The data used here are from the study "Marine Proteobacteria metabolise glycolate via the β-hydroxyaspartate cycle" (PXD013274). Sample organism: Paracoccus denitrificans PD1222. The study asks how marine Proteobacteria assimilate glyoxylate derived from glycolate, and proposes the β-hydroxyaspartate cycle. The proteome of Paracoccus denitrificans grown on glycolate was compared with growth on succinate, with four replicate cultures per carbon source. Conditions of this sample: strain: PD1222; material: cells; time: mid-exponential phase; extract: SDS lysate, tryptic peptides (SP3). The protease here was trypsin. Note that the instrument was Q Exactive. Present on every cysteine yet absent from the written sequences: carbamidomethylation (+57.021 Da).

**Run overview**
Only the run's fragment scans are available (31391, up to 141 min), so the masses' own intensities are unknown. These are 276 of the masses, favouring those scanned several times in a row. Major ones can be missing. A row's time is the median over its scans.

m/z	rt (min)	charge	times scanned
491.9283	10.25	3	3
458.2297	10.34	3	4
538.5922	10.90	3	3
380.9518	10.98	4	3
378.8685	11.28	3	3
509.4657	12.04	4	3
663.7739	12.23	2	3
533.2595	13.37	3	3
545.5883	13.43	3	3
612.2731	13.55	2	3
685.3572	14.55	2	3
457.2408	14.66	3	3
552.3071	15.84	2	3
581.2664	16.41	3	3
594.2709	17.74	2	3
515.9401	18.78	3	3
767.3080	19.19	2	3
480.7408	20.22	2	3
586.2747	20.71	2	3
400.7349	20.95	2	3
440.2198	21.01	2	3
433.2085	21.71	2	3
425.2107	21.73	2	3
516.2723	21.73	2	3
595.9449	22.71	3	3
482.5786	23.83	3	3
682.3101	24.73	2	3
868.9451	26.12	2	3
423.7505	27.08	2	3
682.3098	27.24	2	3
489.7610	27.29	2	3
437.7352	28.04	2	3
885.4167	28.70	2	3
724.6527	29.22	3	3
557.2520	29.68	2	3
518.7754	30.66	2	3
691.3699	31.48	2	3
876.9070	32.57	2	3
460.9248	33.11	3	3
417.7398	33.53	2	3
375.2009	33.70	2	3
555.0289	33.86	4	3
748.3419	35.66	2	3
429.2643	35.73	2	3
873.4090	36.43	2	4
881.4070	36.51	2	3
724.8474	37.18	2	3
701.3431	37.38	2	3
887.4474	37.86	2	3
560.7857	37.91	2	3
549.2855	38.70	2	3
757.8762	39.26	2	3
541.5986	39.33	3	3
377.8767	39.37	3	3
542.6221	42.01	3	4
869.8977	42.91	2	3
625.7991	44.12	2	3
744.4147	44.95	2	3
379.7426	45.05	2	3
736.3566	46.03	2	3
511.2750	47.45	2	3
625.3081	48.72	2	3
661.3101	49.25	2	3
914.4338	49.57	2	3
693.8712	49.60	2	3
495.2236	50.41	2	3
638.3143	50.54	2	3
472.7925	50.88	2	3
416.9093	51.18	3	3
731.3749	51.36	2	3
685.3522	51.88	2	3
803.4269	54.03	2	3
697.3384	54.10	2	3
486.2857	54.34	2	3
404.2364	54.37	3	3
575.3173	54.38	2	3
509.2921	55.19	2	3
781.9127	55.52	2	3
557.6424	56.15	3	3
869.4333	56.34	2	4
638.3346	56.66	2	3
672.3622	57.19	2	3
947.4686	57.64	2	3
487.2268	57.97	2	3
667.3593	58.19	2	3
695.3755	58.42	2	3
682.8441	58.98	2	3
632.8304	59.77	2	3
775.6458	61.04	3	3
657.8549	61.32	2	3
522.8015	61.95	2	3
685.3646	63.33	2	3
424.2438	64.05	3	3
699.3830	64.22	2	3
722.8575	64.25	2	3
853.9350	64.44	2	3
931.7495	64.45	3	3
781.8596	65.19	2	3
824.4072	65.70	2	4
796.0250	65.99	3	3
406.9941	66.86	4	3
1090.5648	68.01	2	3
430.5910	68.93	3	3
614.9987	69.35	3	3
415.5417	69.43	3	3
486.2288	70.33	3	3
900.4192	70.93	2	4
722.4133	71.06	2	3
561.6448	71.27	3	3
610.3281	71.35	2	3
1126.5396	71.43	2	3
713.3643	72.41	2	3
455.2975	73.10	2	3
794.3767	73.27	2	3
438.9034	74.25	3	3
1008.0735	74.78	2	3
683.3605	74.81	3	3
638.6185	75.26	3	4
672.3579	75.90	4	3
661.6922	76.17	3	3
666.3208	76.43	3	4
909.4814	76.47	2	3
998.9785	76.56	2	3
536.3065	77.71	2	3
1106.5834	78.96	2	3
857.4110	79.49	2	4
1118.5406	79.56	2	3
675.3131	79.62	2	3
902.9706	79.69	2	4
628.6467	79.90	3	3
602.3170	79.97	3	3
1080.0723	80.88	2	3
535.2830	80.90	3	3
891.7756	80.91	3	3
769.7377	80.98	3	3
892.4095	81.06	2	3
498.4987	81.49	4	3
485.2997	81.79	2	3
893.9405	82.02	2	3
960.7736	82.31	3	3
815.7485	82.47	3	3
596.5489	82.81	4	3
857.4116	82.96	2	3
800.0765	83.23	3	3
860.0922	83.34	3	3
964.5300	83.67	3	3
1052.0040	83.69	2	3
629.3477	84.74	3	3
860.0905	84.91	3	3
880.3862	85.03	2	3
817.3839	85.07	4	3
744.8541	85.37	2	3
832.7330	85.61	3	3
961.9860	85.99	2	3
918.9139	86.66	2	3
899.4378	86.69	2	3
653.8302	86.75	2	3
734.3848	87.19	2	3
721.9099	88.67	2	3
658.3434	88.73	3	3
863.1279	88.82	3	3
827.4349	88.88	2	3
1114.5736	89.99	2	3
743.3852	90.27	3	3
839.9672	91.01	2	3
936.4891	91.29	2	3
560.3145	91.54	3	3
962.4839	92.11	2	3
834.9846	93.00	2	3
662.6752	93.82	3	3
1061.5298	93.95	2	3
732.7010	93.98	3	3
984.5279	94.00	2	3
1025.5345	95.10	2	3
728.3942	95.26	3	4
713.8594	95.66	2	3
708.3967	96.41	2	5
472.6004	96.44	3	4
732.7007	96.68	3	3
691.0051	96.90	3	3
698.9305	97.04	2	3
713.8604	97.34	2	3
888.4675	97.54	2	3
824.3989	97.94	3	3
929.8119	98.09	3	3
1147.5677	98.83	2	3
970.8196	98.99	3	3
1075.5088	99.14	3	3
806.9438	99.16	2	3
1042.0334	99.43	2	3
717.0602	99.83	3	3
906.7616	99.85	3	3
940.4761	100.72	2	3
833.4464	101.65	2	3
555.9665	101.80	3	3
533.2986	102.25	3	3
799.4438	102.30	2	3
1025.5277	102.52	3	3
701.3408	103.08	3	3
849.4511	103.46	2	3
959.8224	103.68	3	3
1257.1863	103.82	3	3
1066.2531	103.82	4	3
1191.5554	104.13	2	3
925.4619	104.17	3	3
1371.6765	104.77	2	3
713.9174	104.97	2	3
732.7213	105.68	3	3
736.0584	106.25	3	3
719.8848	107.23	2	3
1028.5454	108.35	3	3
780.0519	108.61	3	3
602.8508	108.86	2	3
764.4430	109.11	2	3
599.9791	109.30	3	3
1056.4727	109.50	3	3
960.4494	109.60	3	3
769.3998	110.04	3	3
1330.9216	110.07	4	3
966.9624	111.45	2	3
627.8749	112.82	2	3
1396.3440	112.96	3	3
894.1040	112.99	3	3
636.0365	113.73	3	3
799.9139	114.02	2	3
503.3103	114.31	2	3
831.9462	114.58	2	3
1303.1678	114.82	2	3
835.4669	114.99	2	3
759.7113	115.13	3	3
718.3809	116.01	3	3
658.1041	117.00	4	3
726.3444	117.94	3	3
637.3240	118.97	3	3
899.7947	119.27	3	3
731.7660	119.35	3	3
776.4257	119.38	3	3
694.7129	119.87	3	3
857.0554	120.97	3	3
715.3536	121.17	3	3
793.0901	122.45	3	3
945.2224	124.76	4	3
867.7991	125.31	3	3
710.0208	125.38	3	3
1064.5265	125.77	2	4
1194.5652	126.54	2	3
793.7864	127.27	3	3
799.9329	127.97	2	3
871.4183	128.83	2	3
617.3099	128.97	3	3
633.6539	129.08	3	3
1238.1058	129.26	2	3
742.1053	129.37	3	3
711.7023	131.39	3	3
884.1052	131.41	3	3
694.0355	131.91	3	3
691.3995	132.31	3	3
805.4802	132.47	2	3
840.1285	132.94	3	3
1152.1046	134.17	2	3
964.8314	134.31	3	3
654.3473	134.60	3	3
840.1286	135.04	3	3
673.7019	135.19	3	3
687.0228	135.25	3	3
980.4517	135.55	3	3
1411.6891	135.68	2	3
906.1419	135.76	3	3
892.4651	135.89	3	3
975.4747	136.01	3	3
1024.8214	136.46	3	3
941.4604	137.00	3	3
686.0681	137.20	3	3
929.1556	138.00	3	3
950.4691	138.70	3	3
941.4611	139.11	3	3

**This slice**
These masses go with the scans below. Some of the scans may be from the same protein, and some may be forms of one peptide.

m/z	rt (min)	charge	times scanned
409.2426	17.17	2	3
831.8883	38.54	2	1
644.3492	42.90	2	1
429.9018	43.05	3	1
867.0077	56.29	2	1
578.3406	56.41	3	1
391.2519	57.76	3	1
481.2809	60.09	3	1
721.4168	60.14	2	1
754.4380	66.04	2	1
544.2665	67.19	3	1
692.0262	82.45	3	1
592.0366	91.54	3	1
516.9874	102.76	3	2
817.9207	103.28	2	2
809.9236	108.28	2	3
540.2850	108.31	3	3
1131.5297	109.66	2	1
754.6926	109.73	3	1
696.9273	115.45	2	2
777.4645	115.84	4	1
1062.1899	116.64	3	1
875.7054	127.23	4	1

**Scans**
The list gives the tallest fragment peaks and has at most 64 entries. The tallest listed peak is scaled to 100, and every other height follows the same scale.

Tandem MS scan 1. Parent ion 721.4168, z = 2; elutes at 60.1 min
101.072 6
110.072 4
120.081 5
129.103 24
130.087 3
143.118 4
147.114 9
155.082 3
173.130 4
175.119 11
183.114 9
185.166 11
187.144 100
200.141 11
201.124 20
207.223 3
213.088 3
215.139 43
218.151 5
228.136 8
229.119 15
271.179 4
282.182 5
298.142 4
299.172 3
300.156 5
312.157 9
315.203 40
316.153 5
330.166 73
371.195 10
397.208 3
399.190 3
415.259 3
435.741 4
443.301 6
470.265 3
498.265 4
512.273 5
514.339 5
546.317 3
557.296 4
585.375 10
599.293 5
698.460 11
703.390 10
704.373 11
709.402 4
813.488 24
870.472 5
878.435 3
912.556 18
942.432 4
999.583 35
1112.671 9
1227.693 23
Fragment assignments: y1-H2O (129.103); y1-NH3 (130.087); y1 (147.114); a2 (187.144); y2-H2O (200.141); y2-NH3 (201.124); b2 (215.139); y2 (218.151); int LD (229.119); int AAK (271.179); int DLS-H2O (298.142); int DIA (300.156); b3-H2O (312.157); y3 (315.203); int DLS (316.153); b3 (330.166); int DIAA (371.195); y4 (443.301); b5-H2O (512.273); y5 (514.339); y6 (585.375); y7 (698.460); y8 (813.488); y9 (912.556); y10 (999.583); y11 (1112.671); y12 (1227.693)
Likeliest peptide: TLDLSVDIAAKPAK (confidence 99%)

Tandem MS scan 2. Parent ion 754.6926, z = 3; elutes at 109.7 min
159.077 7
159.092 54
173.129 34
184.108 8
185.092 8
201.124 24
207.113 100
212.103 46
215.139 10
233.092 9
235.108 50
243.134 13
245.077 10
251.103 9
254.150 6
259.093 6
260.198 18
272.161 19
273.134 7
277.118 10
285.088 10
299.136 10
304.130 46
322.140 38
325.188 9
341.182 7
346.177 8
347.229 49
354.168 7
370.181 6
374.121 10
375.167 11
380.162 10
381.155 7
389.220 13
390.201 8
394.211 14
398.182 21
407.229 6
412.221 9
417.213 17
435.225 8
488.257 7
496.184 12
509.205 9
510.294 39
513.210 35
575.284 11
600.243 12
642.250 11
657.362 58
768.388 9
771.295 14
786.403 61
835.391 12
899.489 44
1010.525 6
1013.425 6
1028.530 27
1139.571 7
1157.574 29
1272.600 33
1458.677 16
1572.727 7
Fragment assignments: int AS (159.077); immonium W (159.092); int SI-CO (173.129); int PN-CO (184.108); int SP (185.092); int SI (201.124); a2 (207.113); int PN (212.103); int EL-CO (215.139); int YS-H2O (233.092); b2 (235.108); int EL (243.134); int DE (245.077); int YS (251.103); int SIA-H2O (254.150); int EE (259.093); y2 (260.198); int SIA (272.161); int EF (277.118); int SPN (299.136); b3-H2O (304.130); b3 (322.140); y3 (347.229); int DEE (374.121); int LEF (390.201); int PNW (398.182); a4 (407.229); b4-H2O (417.213); b4 (435.225); y4 (510.294); int PNWD (513.210); b6-H2O (575.284); int PNWDE (642.250); y5 (657.362); y6-H2O (768.388); int PNWDEE (771.295); y6 (786.403); y13++ (835.391); y7 (899.489); y8-H2O (1010.525); y8 (1028.530); y9-H2O (1139.571); y9 (1157.574); y10 (1272.600); y11 (1458.677); y12 (1572.727)
Likeliest peptide: AYSIASPNWDEELEFYSIK (confidence 99%)

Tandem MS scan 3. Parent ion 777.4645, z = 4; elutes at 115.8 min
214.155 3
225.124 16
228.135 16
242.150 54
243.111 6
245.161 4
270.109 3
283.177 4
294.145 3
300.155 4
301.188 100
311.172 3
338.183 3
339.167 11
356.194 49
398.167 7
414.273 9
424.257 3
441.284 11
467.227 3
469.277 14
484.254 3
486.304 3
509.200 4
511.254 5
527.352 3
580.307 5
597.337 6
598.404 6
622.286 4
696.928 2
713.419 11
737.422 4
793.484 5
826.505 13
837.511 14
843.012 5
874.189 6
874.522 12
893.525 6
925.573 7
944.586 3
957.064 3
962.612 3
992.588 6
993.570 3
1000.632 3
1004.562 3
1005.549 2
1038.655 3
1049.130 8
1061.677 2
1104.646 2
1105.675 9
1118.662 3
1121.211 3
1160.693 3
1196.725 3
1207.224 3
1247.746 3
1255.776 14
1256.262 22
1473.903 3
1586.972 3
Fragment assignments: a2 (214.155); b2-NH3 (225.124); int NI (228.135); b2 (242.150); int QN (243.111); int PGD (270.109); y3-H2O (283.177); int LDA (300.155); y3 (301.188); b3-H2O (338.183); b3-NH3 (339.167); b3 (356.194); int QPGD (398.167); y4 (414.273); a4 (441.284); b4 (469.277); int QNIQ (484.254); int PGDQI (511.254); y5 (527.352); b5-NH3 (580.307); b5 (597.337); y14++ (696.928); y7 (713.419); y8 (826.505); y24+++ (837.511); y9 (925.573); y19++ (1000.632); y10 (1038.655); y21++ (1121.211); y12 (1196.725); y23++ (1207.224); y24++ (1255.776)
Likeliest peptide: LQNIQPGDQIILRPKPVGTLVLDALLPGK (confidence 99%)

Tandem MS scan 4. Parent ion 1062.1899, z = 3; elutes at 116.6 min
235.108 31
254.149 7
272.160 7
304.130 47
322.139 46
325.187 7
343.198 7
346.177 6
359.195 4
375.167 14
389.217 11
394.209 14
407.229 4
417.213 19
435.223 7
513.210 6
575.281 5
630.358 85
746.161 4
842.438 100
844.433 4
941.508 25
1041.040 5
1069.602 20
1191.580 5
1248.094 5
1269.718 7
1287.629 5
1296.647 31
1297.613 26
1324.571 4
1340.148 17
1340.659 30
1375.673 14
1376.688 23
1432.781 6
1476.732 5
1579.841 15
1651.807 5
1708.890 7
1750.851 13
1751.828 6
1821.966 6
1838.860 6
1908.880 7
Against scan 2, the neutral mass is about 922.49 Da heavier. Recurring here: scan 2's b2, b3 and b4. Moved by the same mass: scan 2's y3 to 1269.718 (y12 here), y4 to 1432.781 (y13 here), y5 to 1579.841 (y14 here), y6 to 1708.890 (y15 here), y7 to 1821.966 (y16 here).
Fragment assignments: b2 (235.108); int SIA-H2O (254.149); int SIA (272.160); b3-H2O (304.130); b3 (322.139); y3-NH3 (346.177); int SIAS (359.195); a4 (407.229); b4-H2O (417.213); b4 (435.223); int PNWD (513.210); b6-H2O (575.281); y6 (630.358); y8 (842.438); y9 (941.508); y10 (1069.602); y21++ (1248.094); y12 (1269.718); y22-H2O++ (1287.629); y22++ (1296.647); b23-H2O++ (1297.613); y23++ (1340.148); y23++ isotope (1340.659); y24++ (1375.673); y13 (1432.781); y14 (1579.841); y15 (1708.890); y16 (1821.966)
Likeliest peptide: AYSIASPNWDEELEFYSIKVPDGPLTSR (confidence 99%)

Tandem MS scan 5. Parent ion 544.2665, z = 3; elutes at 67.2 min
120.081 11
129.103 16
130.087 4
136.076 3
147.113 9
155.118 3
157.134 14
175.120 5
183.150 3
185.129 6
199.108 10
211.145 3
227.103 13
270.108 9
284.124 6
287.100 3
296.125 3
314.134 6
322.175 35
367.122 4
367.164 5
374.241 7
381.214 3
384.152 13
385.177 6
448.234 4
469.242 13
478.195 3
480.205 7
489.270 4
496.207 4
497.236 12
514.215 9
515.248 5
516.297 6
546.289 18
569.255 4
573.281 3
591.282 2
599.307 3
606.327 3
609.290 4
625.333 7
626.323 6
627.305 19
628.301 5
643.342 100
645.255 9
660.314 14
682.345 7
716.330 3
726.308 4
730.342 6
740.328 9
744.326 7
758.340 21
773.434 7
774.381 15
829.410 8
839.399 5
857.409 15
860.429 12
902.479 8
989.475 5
Fragment assignments: y1-H2O (129.103); y1-NH3 (130.087); y1 (147.113); a2 (183.150); int PE-CO (199.108); b2 (211.145); int PE (227.103); int PGD (270.108); int PEG (284.124); int GDN (287.100); y6++ (322.175); y3 (374.241); int PGDN (384.152); y4 (489.270); int PGDNL (497.236); int PEGTE (514.215); y5 (546.289); a6 (599.307); b6-H2O (609.290); y6-H2O (625.333); b6 (627.305); y6 (643.342); int PEGTEM (645.255); a7 (730.342); b7-H2O (740.328); b7 (758.340); y7 (774.381); a8 (829.410); b8-H2O (839.399); b8 (857.409)
Likeliest peptide: LPEGTEMVMPGDNLK (confidence 99%)

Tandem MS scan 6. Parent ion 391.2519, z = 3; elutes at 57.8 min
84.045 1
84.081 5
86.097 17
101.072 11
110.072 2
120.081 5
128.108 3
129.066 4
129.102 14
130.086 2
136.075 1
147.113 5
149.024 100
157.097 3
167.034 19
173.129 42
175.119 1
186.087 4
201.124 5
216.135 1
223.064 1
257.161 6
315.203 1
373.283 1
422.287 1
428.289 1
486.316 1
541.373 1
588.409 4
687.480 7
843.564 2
Fragment assignments: immonium K-NH3 (84.081); immonium L/I (86.097); y1-H2O (129.102); y1-NH3 (130.086); y1 (147.113); a2 (173.129); int GAG (186.087); b2 (201.124); int VSK (315.203); y3 (373.283); y8++ (422.287); int VSKI (428.289); y10++ (486.316); y5 (588.409); y6 (687.480); y8 (843.564)
Likeliest peptide: TVGAGVVSKILK (confidence 99%)

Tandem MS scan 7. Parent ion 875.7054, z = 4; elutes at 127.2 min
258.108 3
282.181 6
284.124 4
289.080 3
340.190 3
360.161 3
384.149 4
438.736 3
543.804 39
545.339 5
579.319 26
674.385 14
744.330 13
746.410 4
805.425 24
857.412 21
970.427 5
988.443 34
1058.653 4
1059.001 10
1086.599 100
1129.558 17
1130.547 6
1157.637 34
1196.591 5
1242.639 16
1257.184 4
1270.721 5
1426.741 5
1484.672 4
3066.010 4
Fragment assignments: int IAP (282.181); int PEG (284.124); b3 (340.190); int EMV (360.161); int PGDN (384.149); y7++ (438.736); y9++ (543.804); y4 (545.339); y10++ (579.319); y5 (674.385); y6 (805.425); b8 (857.412); b9-H2O (970.427); b9 (988.443); b19++ (1059.001); y9 (1086.599); y30+++ (1129.558); y10 (1157.637); y11 (1270.721); b14 (1484.672)
Likeliest peptide: LPEGTEMVMPGDNLKFEVELIAPIAMEEKLR (confidence 90%)

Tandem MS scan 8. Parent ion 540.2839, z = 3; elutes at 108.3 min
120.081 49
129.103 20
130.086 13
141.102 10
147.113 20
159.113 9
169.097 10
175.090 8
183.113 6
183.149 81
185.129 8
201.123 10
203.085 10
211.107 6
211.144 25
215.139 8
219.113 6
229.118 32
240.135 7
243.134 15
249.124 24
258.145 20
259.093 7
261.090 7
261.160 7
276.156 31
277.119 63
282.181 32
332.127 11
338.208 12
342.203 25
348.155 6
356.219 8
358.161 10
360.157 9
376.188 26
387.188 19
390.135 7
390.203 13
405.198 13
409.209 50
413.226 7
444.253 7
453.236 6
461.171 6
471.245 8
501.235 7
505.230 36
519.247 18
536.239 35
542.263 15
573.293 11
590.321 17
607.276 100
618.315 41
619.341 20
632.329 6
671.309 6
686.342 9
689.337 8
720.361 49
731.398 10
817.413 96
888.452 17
Fragment assignments: immonium F (120.081); y1-H2O (129.103); y1-NH3 (130.086); int AP-CO (141.102); y1 (147.113); int AP (169.097); int AM-CO (175.090); int PI-CO (183.149); int IA (185.129); int EV-CO (201.123); int AM (203.085); int EV-H2O (211.107); int PI (211.144); int EL-CO (215.139); int EV (229.118); int EL (243.134); a2 (249.124); y2-H2O (258.145); int EE (259.093); int ME (261.090); y2 (276.156); b2 (277.119); int IAP (282.181); int AME (332.127); int ELI-H2O (338.208); int VEL (342.203); int ELI (356.219); int EVE (358.161); b3 (376.188); y3-H2O (387.188); int MEE (390.135); y3 (405.198); y7++ (409.209); int AMEE (461.171); int EVEL (471.245); b4 (505.230); y4 (536.239); int PIAME (542.263); a5 (590.321); y5 (607.276); b5 (618.315); int PIAMEE (671.309); y6 (720.361); b6 (731.398); y7 (817.413); y8 (888.452)
Likeliest peptide: FEVELIAPIAMEEK (confidence 99%)

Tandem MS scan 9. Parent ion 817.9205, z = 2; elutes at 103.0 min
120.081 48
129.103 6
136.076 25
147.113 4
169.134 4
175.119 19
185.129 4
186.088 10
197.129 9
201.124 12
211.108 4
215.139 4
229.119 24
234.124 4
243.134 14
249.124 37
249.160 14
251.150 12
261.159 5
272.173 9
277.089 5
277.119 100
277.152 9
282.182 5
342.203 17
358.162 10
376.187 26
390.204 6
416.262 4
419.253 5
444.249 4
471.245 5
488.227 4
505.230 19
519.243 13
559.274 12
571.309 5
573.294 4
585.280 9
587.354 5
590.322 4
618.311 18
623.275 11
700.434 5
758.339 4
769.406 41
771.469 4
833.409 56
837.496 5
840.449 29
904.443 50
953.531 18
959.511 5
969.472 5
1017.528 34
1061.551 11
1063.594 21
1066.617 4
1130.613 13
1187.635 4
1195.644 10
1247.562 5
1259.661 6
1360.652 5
Relative to scan 8, this peptide measures about 16.00 Da heavier. The peaks in common include that scan's b2, b3, b4, b5 and y1. Shifted by that mass: that scan's y5 to 623.275, y7 to 833.409, y8 to 904.443.
Fragment assignments: immonium F (120.081); y1-H2O (129.103); y1 (147.113); int IA (185.129); int EV-CO (201.124); int EV-H2O (211.108); int EL-CO (215.139); int EV (229.119); int EL (243.134); a2 (249.124); b2 (277.119); int IAP (282.182); int VEL (342.203); int EVE (358.162); b3 (376.187); int EVEL (471.245); b4 (505.230); y5-CH4SO (559.274); a5 (590.322); b5 (618.311); y5 (623.275); y7-CH4SO (769.406); y7 (833.409); y8-CH4SO (840.449); y8 (904.443); y9-CH4SO (953.531); y9 (1017.528); y10-CH4SO (1066.617); y10 (1130.613); y11 (1259.661)
Likeliest peptide: FEVELIAPIAM[Oxidation]EEK (confidence 99%)
Likely also present: YGIAGHYVSLPVMPEHLAEVLR, 3+, precursor 817.77. Ions: y1 (175.119); y5 (587.354); y6 (700.434); y7 (837.496); y9 (1063.594)

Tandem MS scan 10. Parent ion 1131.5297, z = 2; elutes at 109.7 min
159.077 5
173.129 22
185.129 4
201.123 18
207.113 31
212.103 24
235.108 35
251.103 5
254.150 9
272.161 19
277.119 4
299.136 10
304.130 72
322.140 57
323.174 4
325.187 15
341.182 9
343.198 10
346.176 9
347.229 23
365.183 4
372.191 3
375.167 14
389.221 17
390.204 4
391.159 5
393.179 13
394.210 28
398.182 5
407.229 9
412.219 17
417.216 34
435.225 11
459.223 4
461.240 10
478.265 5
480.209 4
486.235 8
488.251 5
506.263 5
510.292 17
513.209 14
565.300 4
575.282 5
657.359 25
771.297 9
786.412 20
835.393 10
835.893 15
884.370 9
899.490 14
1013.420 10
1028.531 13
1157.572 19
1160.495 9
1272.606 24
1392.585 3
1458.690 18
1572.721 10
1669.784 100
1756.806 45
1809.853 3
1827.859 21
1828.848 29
Same neutral mass as scan 2, in a different charge state and at about the same time. Shared peaks include that scan's y6, y7, y8, y9, y10, y11, y12 and y13++.
Fragment assignments: int AS (159.077); int SI-CO (173.129); int IA (185.129); int SI (201.123); a2 (207.113); int PN (212.103); b2 (235.108); int YS (251.103); int SIA-H2O (254.150); int SIA (272.161); int EF (277.119); int SPN (299.136); b3-H2O (304.130); b3 (322.140); y3 (347.229); int LEF-H2O (372.191); int LEF (390.204); int PNW (398.182); a4 (407.229); b4-H2O (417.216); b4 (435.225); a5 (478.265); b5-H2O (488.251); b5 (506.263); y4 (510.292); int PNWD (513.209); b6-H2O (575.282); y5 (657.359); int PNWDEE (771.297); y6 (786.412); y13++ (835.393); y13++ isotope (835.893); y7 (899.490); y8 (1028.531); y9 (1157.572); y10 (1272.606); y11 (1458.690); y12 (1572.721); y13 (1669.784); y14 (1756.806); y15-H2O (1809.853); y15 (1827.859); y15 isotope (1828.848)
Likeliest peptide: AYSIASPNWDEELEFYSIK (confidence 99%)

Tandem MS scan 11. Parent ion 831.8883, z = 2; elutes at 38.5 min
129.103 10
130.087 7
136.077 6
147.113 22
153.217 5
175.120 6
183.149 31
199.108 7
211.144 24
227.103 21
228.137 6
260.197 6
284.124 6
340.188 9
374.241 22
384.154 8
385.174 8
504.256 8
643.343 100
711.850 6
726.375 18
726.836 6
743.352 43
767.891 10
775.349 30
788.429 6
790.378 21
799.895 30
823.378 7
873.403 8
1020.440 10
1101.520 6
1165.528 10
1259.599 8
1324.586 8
Relative to scan 5, the neutral mass is about 31.98 Da heavier. Recurring here: that scan's b2, y1, y3 and y6.
Fragment assignments: y1-H2O (129.103); y1-NH3 (130.087); y1 (147.113); a2 (183.149); int PE-CO (199.108); b2 (211.144); int PE (227.103); y2 (260.197); int PEG (284.124); b3 (340.188); y3 (374.241); int PGDN (384.154); int PEGT (385.174); y6 (643.343); y7-CH4SO (726.375); y14-CH4SO++ (743.352); y14++ (775.349); y7 (790.378); parent-CH4SO++ (799.895); parent-NH3++ (823.378); b8 (873.403); b9 (1020.440); y10-CH4SO (1101.520); y10 (1165.528); y12-CH4SO (1259.599)
Likeliest peptide: LPEGTEM[Oxidation]VM[Oxidation]PGDNLK (confidence 99%)

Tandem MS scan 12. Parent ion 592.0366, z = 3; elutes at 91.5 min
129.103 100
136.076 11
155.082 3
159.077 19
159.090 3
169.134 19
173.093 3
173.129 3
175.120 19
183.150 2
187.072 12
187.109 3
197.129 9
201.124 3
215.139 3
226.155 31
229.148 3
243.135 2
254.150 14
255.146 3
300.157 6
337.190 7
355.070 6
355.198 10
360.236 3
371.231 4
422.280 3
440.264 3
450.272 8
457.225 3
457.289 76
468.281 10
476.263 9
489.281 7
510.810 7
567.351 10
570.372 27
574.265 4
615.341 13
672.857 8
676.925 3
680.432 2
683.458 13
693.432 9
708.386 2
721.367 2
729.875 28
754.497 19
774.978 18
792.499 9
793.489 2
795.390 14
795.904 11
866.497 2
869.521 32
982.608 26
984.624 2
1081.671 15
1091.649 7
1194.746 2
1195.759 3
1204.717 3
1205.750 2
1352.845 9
Fragment assignments: int PG (155.082); int GT (159.077); int PV-CO (169.134); y1 (175.120); int DA (187.072); int PV (197.129); int TL (215.139); b2 (226.155); y4++ (229.148); int PVG (254.150); int LDA (300.157); int PVGT (355.198); y3 (360.236); int VGTL (371.231); b4 (422.280); y4-NH3 (440.264); y4 (457.289); int PVGTL (468.281); b10++ (510.810); int PVGTLV (567.351); y5 (570.372); y13++ (676.925); y6 (683.458); b7 (693.432); y7 (754.497); y15++ (774.978); b8 (792.499); y8 (869.521); y9 (982.608); y10 (1081.671); b11 (1091.649)
Likeliest peptide: PKPVGTLVLDALLPGKR (confidence 99%)

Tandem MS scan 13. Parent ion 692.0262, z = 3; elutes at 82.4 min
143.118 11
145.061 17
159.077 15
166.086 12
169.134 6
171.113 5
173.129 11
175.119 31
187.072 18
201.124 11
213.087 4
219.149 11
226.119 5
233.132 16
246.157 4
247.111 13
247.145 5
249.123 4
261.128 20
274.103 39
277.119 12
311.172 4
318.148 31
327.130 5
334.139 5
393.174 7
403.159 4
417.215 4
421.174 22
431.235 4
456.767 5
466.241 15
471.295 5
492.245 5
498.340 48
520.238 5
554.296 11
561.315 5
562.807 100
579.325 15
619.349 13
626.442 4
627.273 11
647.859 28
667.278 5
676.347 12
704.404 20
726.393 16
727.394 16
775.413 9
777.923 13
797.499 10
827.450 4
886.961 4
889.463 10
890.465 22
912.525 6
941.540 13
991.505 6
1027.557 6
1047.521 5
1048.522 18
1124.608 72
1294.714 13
Fragment assignments: int IG-CO (143.118); b2 (145.061); int GE-CO (159.077); int IG (171.113); y1 (175.119); int GE (187.072); int PD (213.087); int FV-CO (219.149); int M[Oxidation]I-CO (233.132); int VM[Oxidation] (247.111); int FV (247.145); int EF-CO (249.123); int M[Oxidation]I (261.128); b3 (274.103); int EF (277.119); int M[Oxidation]IG (318.148); int GEF (334.139); a4 (393.174); b4-H2O (403.159); int VM[Oxidation]IG (417.215); b4 (421.174); int M[Oxidation]IGL (431.235); y8++ (456.767); a5 (492.245); y4 (498.340); b5 (520.238); y10-NH3++ (554.296); y10++ (562.807); y11++ (619.349); y5 (626.442); int PDDNGK (627.273); y12++ (647.859); b6 (667.278); y13++ (704.404); y14++ (777.923); y7 (797.499); y15++ (827.450); y8 (912.525); y9 (1027.557); b10 (1047.521); y10 (1124.608); y12 (1294.714)
Likeliest peptide: SGEFVM[Oxidation]IGLPDDNGKPILR (confidence 99%)

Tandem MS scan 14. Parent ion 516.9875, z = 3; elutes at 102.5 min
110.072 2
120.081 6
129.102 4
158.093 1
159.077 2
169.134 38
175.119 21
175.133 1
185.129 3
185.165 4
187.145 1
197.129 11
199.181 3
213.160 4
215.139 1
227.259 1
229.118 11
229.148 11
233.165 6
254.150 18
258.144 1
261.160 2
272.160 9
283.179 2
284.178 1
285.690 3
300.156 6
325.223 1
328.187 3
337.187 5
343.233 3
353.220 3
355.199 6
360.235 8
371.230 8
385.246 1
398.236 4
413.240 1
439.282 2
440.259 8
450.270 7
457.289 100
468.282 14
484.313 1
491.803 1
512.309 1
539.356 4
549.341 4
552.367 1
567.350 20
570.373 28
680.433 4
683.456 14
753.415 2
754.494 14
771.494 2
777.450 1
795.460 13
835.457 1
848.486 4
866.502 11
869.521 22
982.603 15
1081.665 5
Compared with scan 12, the neutral mass is about 225.15 Da lighter. Shared peaks include scan 12's y4, y4++, y5, y6, y7, y8, y9 and y10. Moved by the same mass: scan 12's b4 to 197.129 (b2 here), b7 to 468.282 (b5 here), b8 to 567.350 (b6 here), b11 to 866.502 (b9 here).
Fragment assignments: y1-NH3 (158.093); int GT (159.077); a2 (169.134); y1 (175.119); int AL (185.129); int LV-CO (185.165); int TL-CO (187.145); b2 (197.129); int LV (213.160); int TL (215.139); int LD (229.118); y4++ (229.148); b3 (254.150); int VGT (258.144); int GTL (272.160); int PGK (283.179); y5++ (285.690); int LDA (300.156); int VLD (328.187); b4-H2O (337.187); b4 (355.199); y3 (360.235); int VGTL (371.230); int LDAL (413.240); y4-NH3 (440.259); b5-H2O (450.270); y4 (457.289); b5 (468.282); y9++ (491.803); a6 (539.356); b6-H2O (549.341); b6 (567.350); y5 (570.373); b7 (680.433); y6 (683.456); y7 (754.494); b8-H2O (777.450); b8 (795.460); b9-H2O (848.486); b9 (866.502); y8 (869.521); y9 (982.603); y10 (1081.665)
Likeliest peptide: PVGTLVLDALLPGKR (confidence 99%)

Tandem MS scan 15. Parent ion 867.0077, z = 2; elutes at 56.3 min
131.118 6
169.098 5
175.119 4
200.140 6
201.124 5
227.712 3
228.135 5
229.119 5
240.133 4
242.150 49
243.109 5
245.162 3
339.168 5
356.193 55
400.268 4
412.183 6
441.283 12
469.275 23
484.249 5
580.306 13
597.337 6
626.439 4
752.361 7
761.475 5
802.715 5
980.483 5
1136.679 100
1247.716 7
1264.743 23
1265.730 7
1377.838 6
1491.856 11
Relative to scan 3, this peptide measures about 1373.83 Da lighter. Recurring here: scan 3's b2, b3, b4 and b5.
Fragment assignments: int NI-CO (200.140); int NI (228.135); b2 (242.150); int QN (243.109); b3-NH3 (339.168); b3 (356.193); y3 (400.268); a4 (441.283); b4 (469.275); int QNIQ (484.249); b5-NH3 (580.306); b5 (597.337); y5 (626.439); y10 (1136.679); y11-NH3 (1247.716); y11 (1264.743); y12 (1377.838); y13 (1491.856)
Likeliest peptide: LQNIQPGDQIILRPK (confidence 90%)

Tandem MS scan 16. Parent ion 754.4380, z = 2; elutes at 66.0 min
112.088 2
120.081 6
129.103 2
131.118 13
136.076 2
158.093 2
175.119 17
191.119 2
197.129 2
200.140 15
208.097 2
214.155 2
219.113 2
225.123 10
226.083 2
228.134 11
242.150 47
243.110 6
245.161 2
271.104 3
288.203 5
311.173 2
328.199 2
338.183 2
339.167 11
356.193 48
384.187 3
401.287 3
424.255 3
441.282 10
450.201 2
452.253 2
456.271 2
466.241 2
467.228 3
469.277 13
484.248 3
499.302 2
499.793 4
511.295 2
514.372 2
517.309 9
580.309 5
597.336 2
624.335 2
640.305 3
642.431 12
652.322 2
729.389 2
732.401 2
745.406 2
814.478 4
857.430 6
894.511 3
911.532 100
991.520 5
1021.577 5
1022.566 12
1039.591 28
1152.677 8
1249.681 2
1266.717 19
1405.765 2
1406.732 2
Against scan 15, the neutral mass is about 225.14 Da lighter. Shared peaks include scan 15's b2, b3, b4 and b5. Shifted by that mass: scan 15's y10 to 911.532 (y8 here), y11 to 1039.591 (y9 here), y12 to 1152.677 (y10 here), y13 to 1266.717 (y11 here).
Fragment assignments: immonium R-NH3 (112.088); y1-NH3 (158.093); y1 (175.119); int NI-CO (200.140); a2 (214.155); b2-NH3 (225.123); int NI (228.134); b2 (242.150); int QN (243.110); y2 (288.203); a3 (328.199); b3-H2O (338.183); b3-NH3 (339.167); b3 (356.193); y3 (401.287); a4 (441.282); b4-NH3 (452.253); y8++ (456.271); b4 (469.277); int QNIQ (484.248); y9-H2O++ (511.295); y4 (514.372); b5-NH3 (580.309); b5 (597.336); int PGDQII (624.335); y5 (642.431); y7 (814.478); y8-NH3 (894.511); y8 (911.532); y9-H2O (1021.577); y9-NH3 (1022.566); y9 (1039.591); y10 (1152.677); y11-NH3 (1249.681); y11 (1266.717)
Likeliest peptide: LQNIQPGDQIILR (confidence 90%)

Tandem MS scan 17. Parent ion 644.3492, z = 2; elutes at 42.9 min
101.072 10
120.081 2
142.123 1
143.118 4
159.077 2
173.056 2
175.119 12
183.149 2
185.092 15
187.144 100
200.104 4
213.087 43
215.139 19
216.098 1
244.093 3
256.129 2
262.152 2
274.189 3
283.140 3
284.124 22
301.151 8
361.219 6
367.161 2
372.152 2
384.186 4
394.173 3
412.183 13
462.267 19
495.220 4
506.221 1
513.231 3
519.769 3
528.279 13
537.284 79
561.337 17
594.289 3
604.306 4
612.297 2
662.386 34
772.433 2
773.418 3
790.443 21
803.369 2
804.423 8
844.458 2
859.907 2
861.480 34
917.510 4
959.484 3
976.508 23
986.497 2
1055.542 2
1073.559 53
Fragment assignments: immonium Q (101.072); y1 (175.119); int PD-CO (185.092); a2 (187.144); int AQ (200.104); int PD (213.087); b2 (215.139); y2 (274.189); int AQT-H2O (283.140); int PDA (284.124); int AQT (301.151); y3 (361.219); int PDAQ (412.183); y4 (462.267); int PDAQT (513.231); y10-H2O++ (528.279); y10++ (537.284); y5 (561.337); int PDAQTV (612.297); y6 (662.386); y7-H2O (772.433); y7-NH3 (773.418); y7 (790.443); y8-NH3 (844.458); y8 (861.480); y9-NH3 (959.484); y9 (976.508); y10-H2O (1055.542); y10 (1073.559)
Likeliest peptide: TLPDAQTVTSVR (confidence 99%)

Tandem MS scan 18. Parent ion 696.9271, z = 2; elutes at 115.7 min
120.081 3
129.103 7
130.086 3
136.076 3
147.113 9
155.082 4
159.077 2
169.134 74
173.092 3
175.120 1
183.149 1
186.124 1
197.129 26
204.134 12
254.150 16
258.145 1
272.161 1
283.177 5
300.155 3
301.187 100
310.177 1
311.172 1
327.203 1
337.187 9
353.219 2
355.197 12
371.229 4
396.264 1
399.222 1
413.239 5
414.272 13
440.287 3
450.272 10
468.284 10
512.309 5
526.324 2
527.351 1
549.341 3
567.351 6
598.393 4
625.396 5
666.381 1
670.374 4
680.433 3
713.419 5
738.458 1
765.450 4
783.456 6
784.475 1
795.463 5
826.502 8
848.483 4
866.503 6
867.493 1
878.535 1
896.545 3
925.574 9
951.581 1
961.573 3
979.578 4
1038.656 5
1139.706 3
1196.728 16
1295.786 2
Compared with scan 14, the neutral mass is about 156.10 Da lighter. Shared peaks include scan 14's b2, b3, b4, b5, b6, b7, b8 and b9. Moved by the same mass: that scan's y3 to 204.134 (y2 here), y4 to 301.187 (y3 here), y5 to 414.272 (y4 here), y6 to 527.351 (y5 here), y7 to 598.393 (y6 here).
Fragment assignments: y1-H2O (129.103); y1-NH3 (130.086); y1 (147.113); int PG (155.082); int GT (159.077); a2 (169.134); y2-H2O (186.124); b2 (197.129); y2 (204.134); b3 (254.150); int VGT (258.145); int GTL (272.161); y3-H2O (283.177); int LDA (300.155); y3 (301.187); a4 (327.203); b4-H2O (337.187); b4 (355.197); int VGTL (371.229); y4-H2O (396.264); int VLDA (399.222); int LDAL (413.239); y4 (414.272); a5 (440.287); b5-H2O (450.272); b5 (468.284); y5 (527.351); b6-H2O (549.341); b6 (567.351); y6 (598.393); b7 (680.433); y7 (713.419); b8 (795.463); y8 (826.502); b9-H2O (848.483); b9 (866.503); y9 (925.574); b10-H2O (961.573); b10 (979.578); y10 (1038.656); y11 (1139.706); y12 (1196.728); y13 (1295.786)
Likeliest peptide: PVGTLVLDALLPGK (confidence 99%)

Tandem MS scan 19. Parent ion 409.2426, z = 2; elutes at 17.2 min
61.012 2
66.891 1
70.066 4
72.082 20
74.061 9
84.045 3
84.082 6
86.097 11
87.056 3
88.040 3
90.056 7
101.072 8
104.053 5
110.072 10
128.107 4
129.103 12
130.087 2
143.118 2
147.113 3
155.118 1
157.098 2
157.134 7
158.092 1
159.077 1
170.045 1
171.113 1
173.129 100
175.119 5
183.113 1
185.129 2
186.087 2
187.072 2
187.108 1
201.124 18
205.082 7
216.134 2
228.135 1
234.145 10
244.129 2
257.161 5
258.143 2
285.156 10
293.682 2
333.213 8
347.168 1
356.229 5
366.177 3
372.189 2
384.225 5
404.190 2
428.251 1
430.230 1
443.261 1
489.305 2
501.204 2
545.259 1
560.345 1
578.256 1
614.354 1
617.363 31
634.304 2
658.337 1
Against scan 6, the neutral mass is about 354.26 Da lighter. Recurring here: that scan's b2 and y1. Moved by the same mass: that scan's y5 to 234.145 (y2 here), y6 to 333.213 (y3 here), y8 to 489.305 (y5 here).
Fragment assignments: immonium V (72.082); a1 (74.061); immonium K-NH3 (84.082); y1-H2O (129.103); y1-NH3 (130.087); y1 (147.113); int VG (157.098); a2 (173.129); b2-H2O (183.113); int GAG (186.087); int VS (187.108); b2 (201.124); y2-H2O (216.134); int VGA (228.135); y2 (234.145); b3 (258.143); int VGAG (285.156); y3 (333.213); y5 (489.305); y6 (560.345); y7 (617.363)
Likeliest peptide: TVGAGVVSK (confidence 99%)

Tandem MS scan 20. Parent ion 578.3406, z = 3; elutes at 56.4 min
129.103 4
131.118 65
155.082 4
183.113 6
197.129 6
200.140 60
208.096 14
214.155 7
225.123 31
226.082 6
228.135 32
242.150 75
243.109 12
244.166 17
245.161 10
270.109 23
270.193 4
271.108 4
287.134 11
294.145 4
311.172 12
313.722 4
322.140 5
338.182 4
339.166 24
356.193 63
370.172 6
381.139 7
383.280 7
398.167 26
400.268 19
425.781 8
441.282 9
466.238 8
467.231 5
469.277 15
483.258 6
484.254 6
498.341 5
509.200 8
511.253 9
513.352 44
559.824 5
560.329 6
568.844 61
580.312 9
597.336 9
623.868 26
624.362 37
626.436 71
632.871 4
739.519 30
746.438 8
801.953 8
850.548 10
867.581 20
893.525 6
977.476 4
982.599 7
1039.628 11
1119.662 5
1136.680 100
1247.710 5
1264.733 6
The same neutral mass as scan 15, in a different charge state and at about the same time. The peaks in common include that scan's b2, b3, b4, b5, y3, y5, y10 and y11.
Fragment assignments: y1-H2O (129.103); int PG (155.082); int NI-CO (200.140); a2 (214.155); b2-NH3 (225.123); int NI (228.135); b2 (242.150); int QN (243.109); y2 (244.166); int PGD (270.109); int LR (270.193); y5++ (313.722); b3-H2O (338.182); b3-NH3 (339.166); b3 (356.193); int QPGD (398.167); y3 (400.268); y7-NH3++ (425.781); a4 (441.282); b4 (469.277); int QNIQ (484.254); int PGDQI (511.253); y4 (513.352); y10-NH3++ (560.329); y10++ (568.844); b5-NH3 (580.312); b5 (597.336); y11-H2O++ (623.868); y11-NH3++ (624.362); y5 (626.436); y11++ (632.871); y6 (739.519); y13++ (746.438); y14-NH3++ (801.953); y7-NH3 (850.548); y7 (867.581); b9-NH3 (977.476); y8 (982.599); y9 (1039.628); y10-NH3 (1119.662); y10 (1136.680); y11-NH3 (1247.710); y11 (1264.733)
Likeliest peptide: LQNIQPGDQIILRPK (confidence 99%)

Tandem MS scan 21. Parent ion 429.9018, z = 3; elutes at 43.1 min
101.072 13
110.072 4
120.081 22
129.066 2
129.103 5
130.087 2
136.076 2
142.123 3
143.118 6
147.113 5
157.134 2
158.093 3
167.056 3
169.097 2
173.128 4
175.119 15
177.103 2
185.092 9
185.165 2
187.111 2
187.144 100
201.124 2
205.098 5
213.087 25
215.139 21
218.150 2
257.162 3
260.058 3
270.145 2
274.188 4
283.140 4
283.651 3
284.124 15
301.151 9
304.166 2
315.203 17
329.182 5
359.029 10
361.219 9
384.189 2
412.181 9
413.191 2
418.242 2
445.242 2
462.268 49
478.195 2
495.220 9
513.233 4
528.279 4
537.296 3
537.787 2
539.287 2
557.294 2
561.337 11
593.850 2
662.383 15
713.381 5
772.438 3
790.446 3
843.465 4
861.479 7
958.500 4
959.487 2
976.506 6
The same neutral mass as scan 17, in a different charge state and at about the same time. Recurring here: that scan's y2, y3, y4, y5, y6, y7, y8 and y9.
Fragment assignments: immonium Q (101.072); y1-NH3 (158.093); int TV-CO (173.128); y1 (175.119); int PD-CO (185.092); a2 (187.144); int TV (201.124); int PD (213.087); b2 (215.139); y2-NH3 (257.162); y2 (274.188); int AQT-H2O (283.140); int PDA (284.124); int AQT (301.151); int QTV (329.182); y3 (361.219); int PDAQ (412.181); y4-NH3 (445.242); y4 (462.268); int PDAQT (513.233); y10-H2O++ (528.279); y5 (561.337); y6 (662.383); y7-H2O (772.438); y7 (790.446); y8-H2O (843.465); y8 (861.479); y9-H2O (958.500); y9-NH3 (959.487); y9 (976.506)
Likeliest peptide: TLPDAQTVTSVR (confidence 99%)

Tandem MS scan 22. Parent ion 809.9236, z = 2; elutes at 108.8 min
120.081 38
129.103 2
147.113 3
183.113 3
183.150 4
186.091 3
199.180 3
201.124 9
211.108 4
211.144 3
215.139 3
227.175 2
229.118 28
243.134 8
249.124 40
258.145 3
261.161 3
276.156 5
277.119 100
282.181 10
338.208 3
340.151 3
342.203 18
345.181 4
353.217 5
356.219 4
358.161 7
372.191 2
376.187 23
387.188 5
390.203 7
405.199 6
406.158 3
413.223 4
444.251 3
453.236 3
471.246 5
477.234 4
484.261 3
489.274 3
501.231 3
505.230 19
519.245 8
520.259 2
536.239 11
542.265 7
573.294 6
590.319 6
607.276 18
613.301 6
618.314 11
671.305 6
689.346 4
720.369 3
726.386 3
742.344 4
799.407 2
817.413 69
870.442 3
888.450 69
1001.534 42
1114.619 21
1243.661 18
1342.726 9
Same neutral mass as scan 8, at another charge and at about the same time. Shared peaks include that scan's b5, y1, y2, y3, y4, y5, y7 and y8.
Fragment assignments: immonium F (120.081); y1-H2O (129.103); y1 (147.113); int PI-CO (183.150); int LI-CO (199.180); int EV-CO (201.124); int EV-H2O (211.108); int PI (211.144); int EL-CO (215.139); int LI (227.175); int EV (229.118); int EL (243.134); a2 (249.124); y2-H2O (258.145); y2 (276.156); b2 (277.119); int IAP (282.181); int ELI-H2O (338.208); int EVE-H2O (340.151); int VEL (342.203); int APIA (353.217); int ELI (356.219); int EVE (358.161); b3 (376.187); y3-H2O (387.188); y3 (405.199); int PIAM (413.223); int EVEL (471.246); a4 (477.234); b4 (505.230); y4 (536.239); int PIAME (542.265); a5 (590.319); y5 (607.276); b5 (618.314); int PIAMEE (671.305); y7-H2O (799.407); y7 (817.413); y8-H2O (870.442); y8 (888.450); y9 (1001.534); y10 (1114.619); y11 (1243.661); y12 (1342.726)
Likeliest peptide: FEVELIAPIAMEEK (confidence 99%)

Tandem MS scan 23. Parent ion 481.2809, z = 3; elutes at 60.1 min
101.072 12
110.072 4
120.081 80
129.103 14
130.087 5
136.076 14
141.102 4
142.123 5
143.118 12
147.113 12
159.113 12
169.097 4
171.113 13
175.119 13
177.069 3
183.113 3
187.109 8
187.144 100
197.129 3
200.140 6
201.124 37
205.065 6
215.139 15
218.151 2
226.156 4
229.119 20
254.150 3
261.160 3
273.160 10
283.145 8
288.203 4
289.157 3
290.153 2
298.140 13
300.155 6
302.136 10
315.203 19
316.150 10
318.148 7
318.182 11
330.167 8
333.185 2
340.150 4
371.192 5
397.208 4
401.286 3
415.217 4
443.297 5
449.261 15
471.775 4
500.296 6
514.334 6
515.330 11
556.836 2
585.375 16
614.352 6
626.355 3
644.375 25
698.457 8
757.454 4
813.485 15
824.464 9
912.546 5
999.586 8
Same neutral mass as scan 1, in a different charge state and at about the same time. Shared peaks include scan 1's y3, y4, y5, y6, y7, y8, y9 and y10.
Fragment assignments: y1-H2O (129.103); y1-NH3 (130.087); y1 (147.113); a2 (187.144); b2-H2O (197.129); y2-H2O (200.140); y2-NH3 (201.124); b2 (215.139); y2 (218.151); int DLS-H2O (298.140); int DIA (300.155); int SVD (302.136); y3 (315.203); int DLS (316.150); b3 (330.167); int DIAA (371.192); int DLSV (415.217); y4 (443.297); y10++ (500.296); y5 (514.334); y11++ (556.836); y6 (585.375); y12++ (614.352); y7 (698.457); y8 (813.485); y9 (912.546); y10 (999.586)
Likeliest peptide: TLDLSVDIAAKPAK (confidence 99%)

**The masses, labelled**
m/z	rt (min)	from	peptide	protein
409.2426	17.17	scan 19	TVGAGVVSK	tuf1
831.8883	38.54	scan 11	LPEGTEM[Oxidation]VM[Oxidation]PGDNLK	tuf1
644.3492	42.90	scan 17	TLPDAQTVTSVR	ferredoxin--NADP(+) reductase (A1AZS6)
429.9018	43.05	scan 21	TLPDAQTVTSVR	ferredoxin--NADP(+) reductase (A1AZS6)
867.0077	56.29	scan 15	LQNIQPGDQIILRPK	ferredoxin--NADP(+) reductase (A1AZS6)
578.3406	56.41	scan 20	LQNIQPGDQIILRPK	ferredoxin--NADP(+) reductase (A1AZS6)
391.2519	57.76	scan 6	TVGAGVVSKILK	tuf1
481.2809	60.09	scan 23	TLDLSVDIAAKPAK	ferredoxin--NADP(+) reductase (A1AZS6)
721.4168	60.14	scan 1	TLDLSVDIAAKPAK	ferredoxin--NADP(+) reductase (A1AZS6)
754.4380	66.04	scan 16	LQNIQPGDQIILR	ferredoxin--NADP(+) reductase (A1AZS6)
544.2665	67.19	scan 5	LPEGTEMVMPGDNLK	tuf1
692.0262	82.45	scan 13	SGEFVM[Oxidation]IGLPDDNGKPILR	ferredoxin--NADP(+) reductase (A1AZS6)
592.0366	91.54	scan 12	PKPVGTLVLDALLPGKR	ferredoxin--NADP(+) reductase (A1AZS6)
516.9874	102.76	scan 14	PVGTLVLDALLPGKR	ferredoxin--NADP(+) reductase (A1AZS6)
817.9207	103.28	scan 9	FEVELIAPIAM[Oxidation]EEK	tuf1
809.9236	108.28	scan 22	FEVELIAPIAMEEK	tuf1
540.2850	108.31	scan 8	FEVELIAPIAMEEK	tuf1
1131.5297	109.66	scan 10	AYSIASPNWDEELEFYSIK	ferredoxin--NADP(+) reductase (A1AZS6)
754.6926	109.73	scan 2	AYSIASPNWDEELEFYSIK	ferredoxin--NADP(+) reductase (A1AZS6)
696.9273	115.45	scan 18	PVGTLVLDALLPGK	ferredoxin--NADP(+) reductase (A1AZS6)
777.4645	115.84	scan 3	LQNIQPGDQIILRPKPVGTLVLDALLPGK	ferredoxin--NADP(+) reductase (A1AZS6)
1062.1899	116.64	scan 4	AYSIASPNWDEELEFYSIKVPDGPLTSR	ferredoxin--NADP(+) reductase (A1AZS6)
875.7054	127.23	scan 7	LPEGTEMVMPGDNLKFEVELIAPIAMEEKLR	tuf1

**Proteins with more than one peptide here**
- Scans 1, 2, 3, 4, 10, 12, 13, 14, 15, 16, 17, 18, 20, 21 and 23: 11 peptides of ferredoxin--NADP(+) reductase (Pden_0658, A1AZS6). These scans cover residues 2-27 and 48-124 of its 278 residues.
- Scans 5, 6, 7, 8, 9, 11, 19 and 22: 5 peptides of Elongation factor Tu (tuf1, A1B002). These scans cover residues 341-371 and 380-391 of its 391 residues.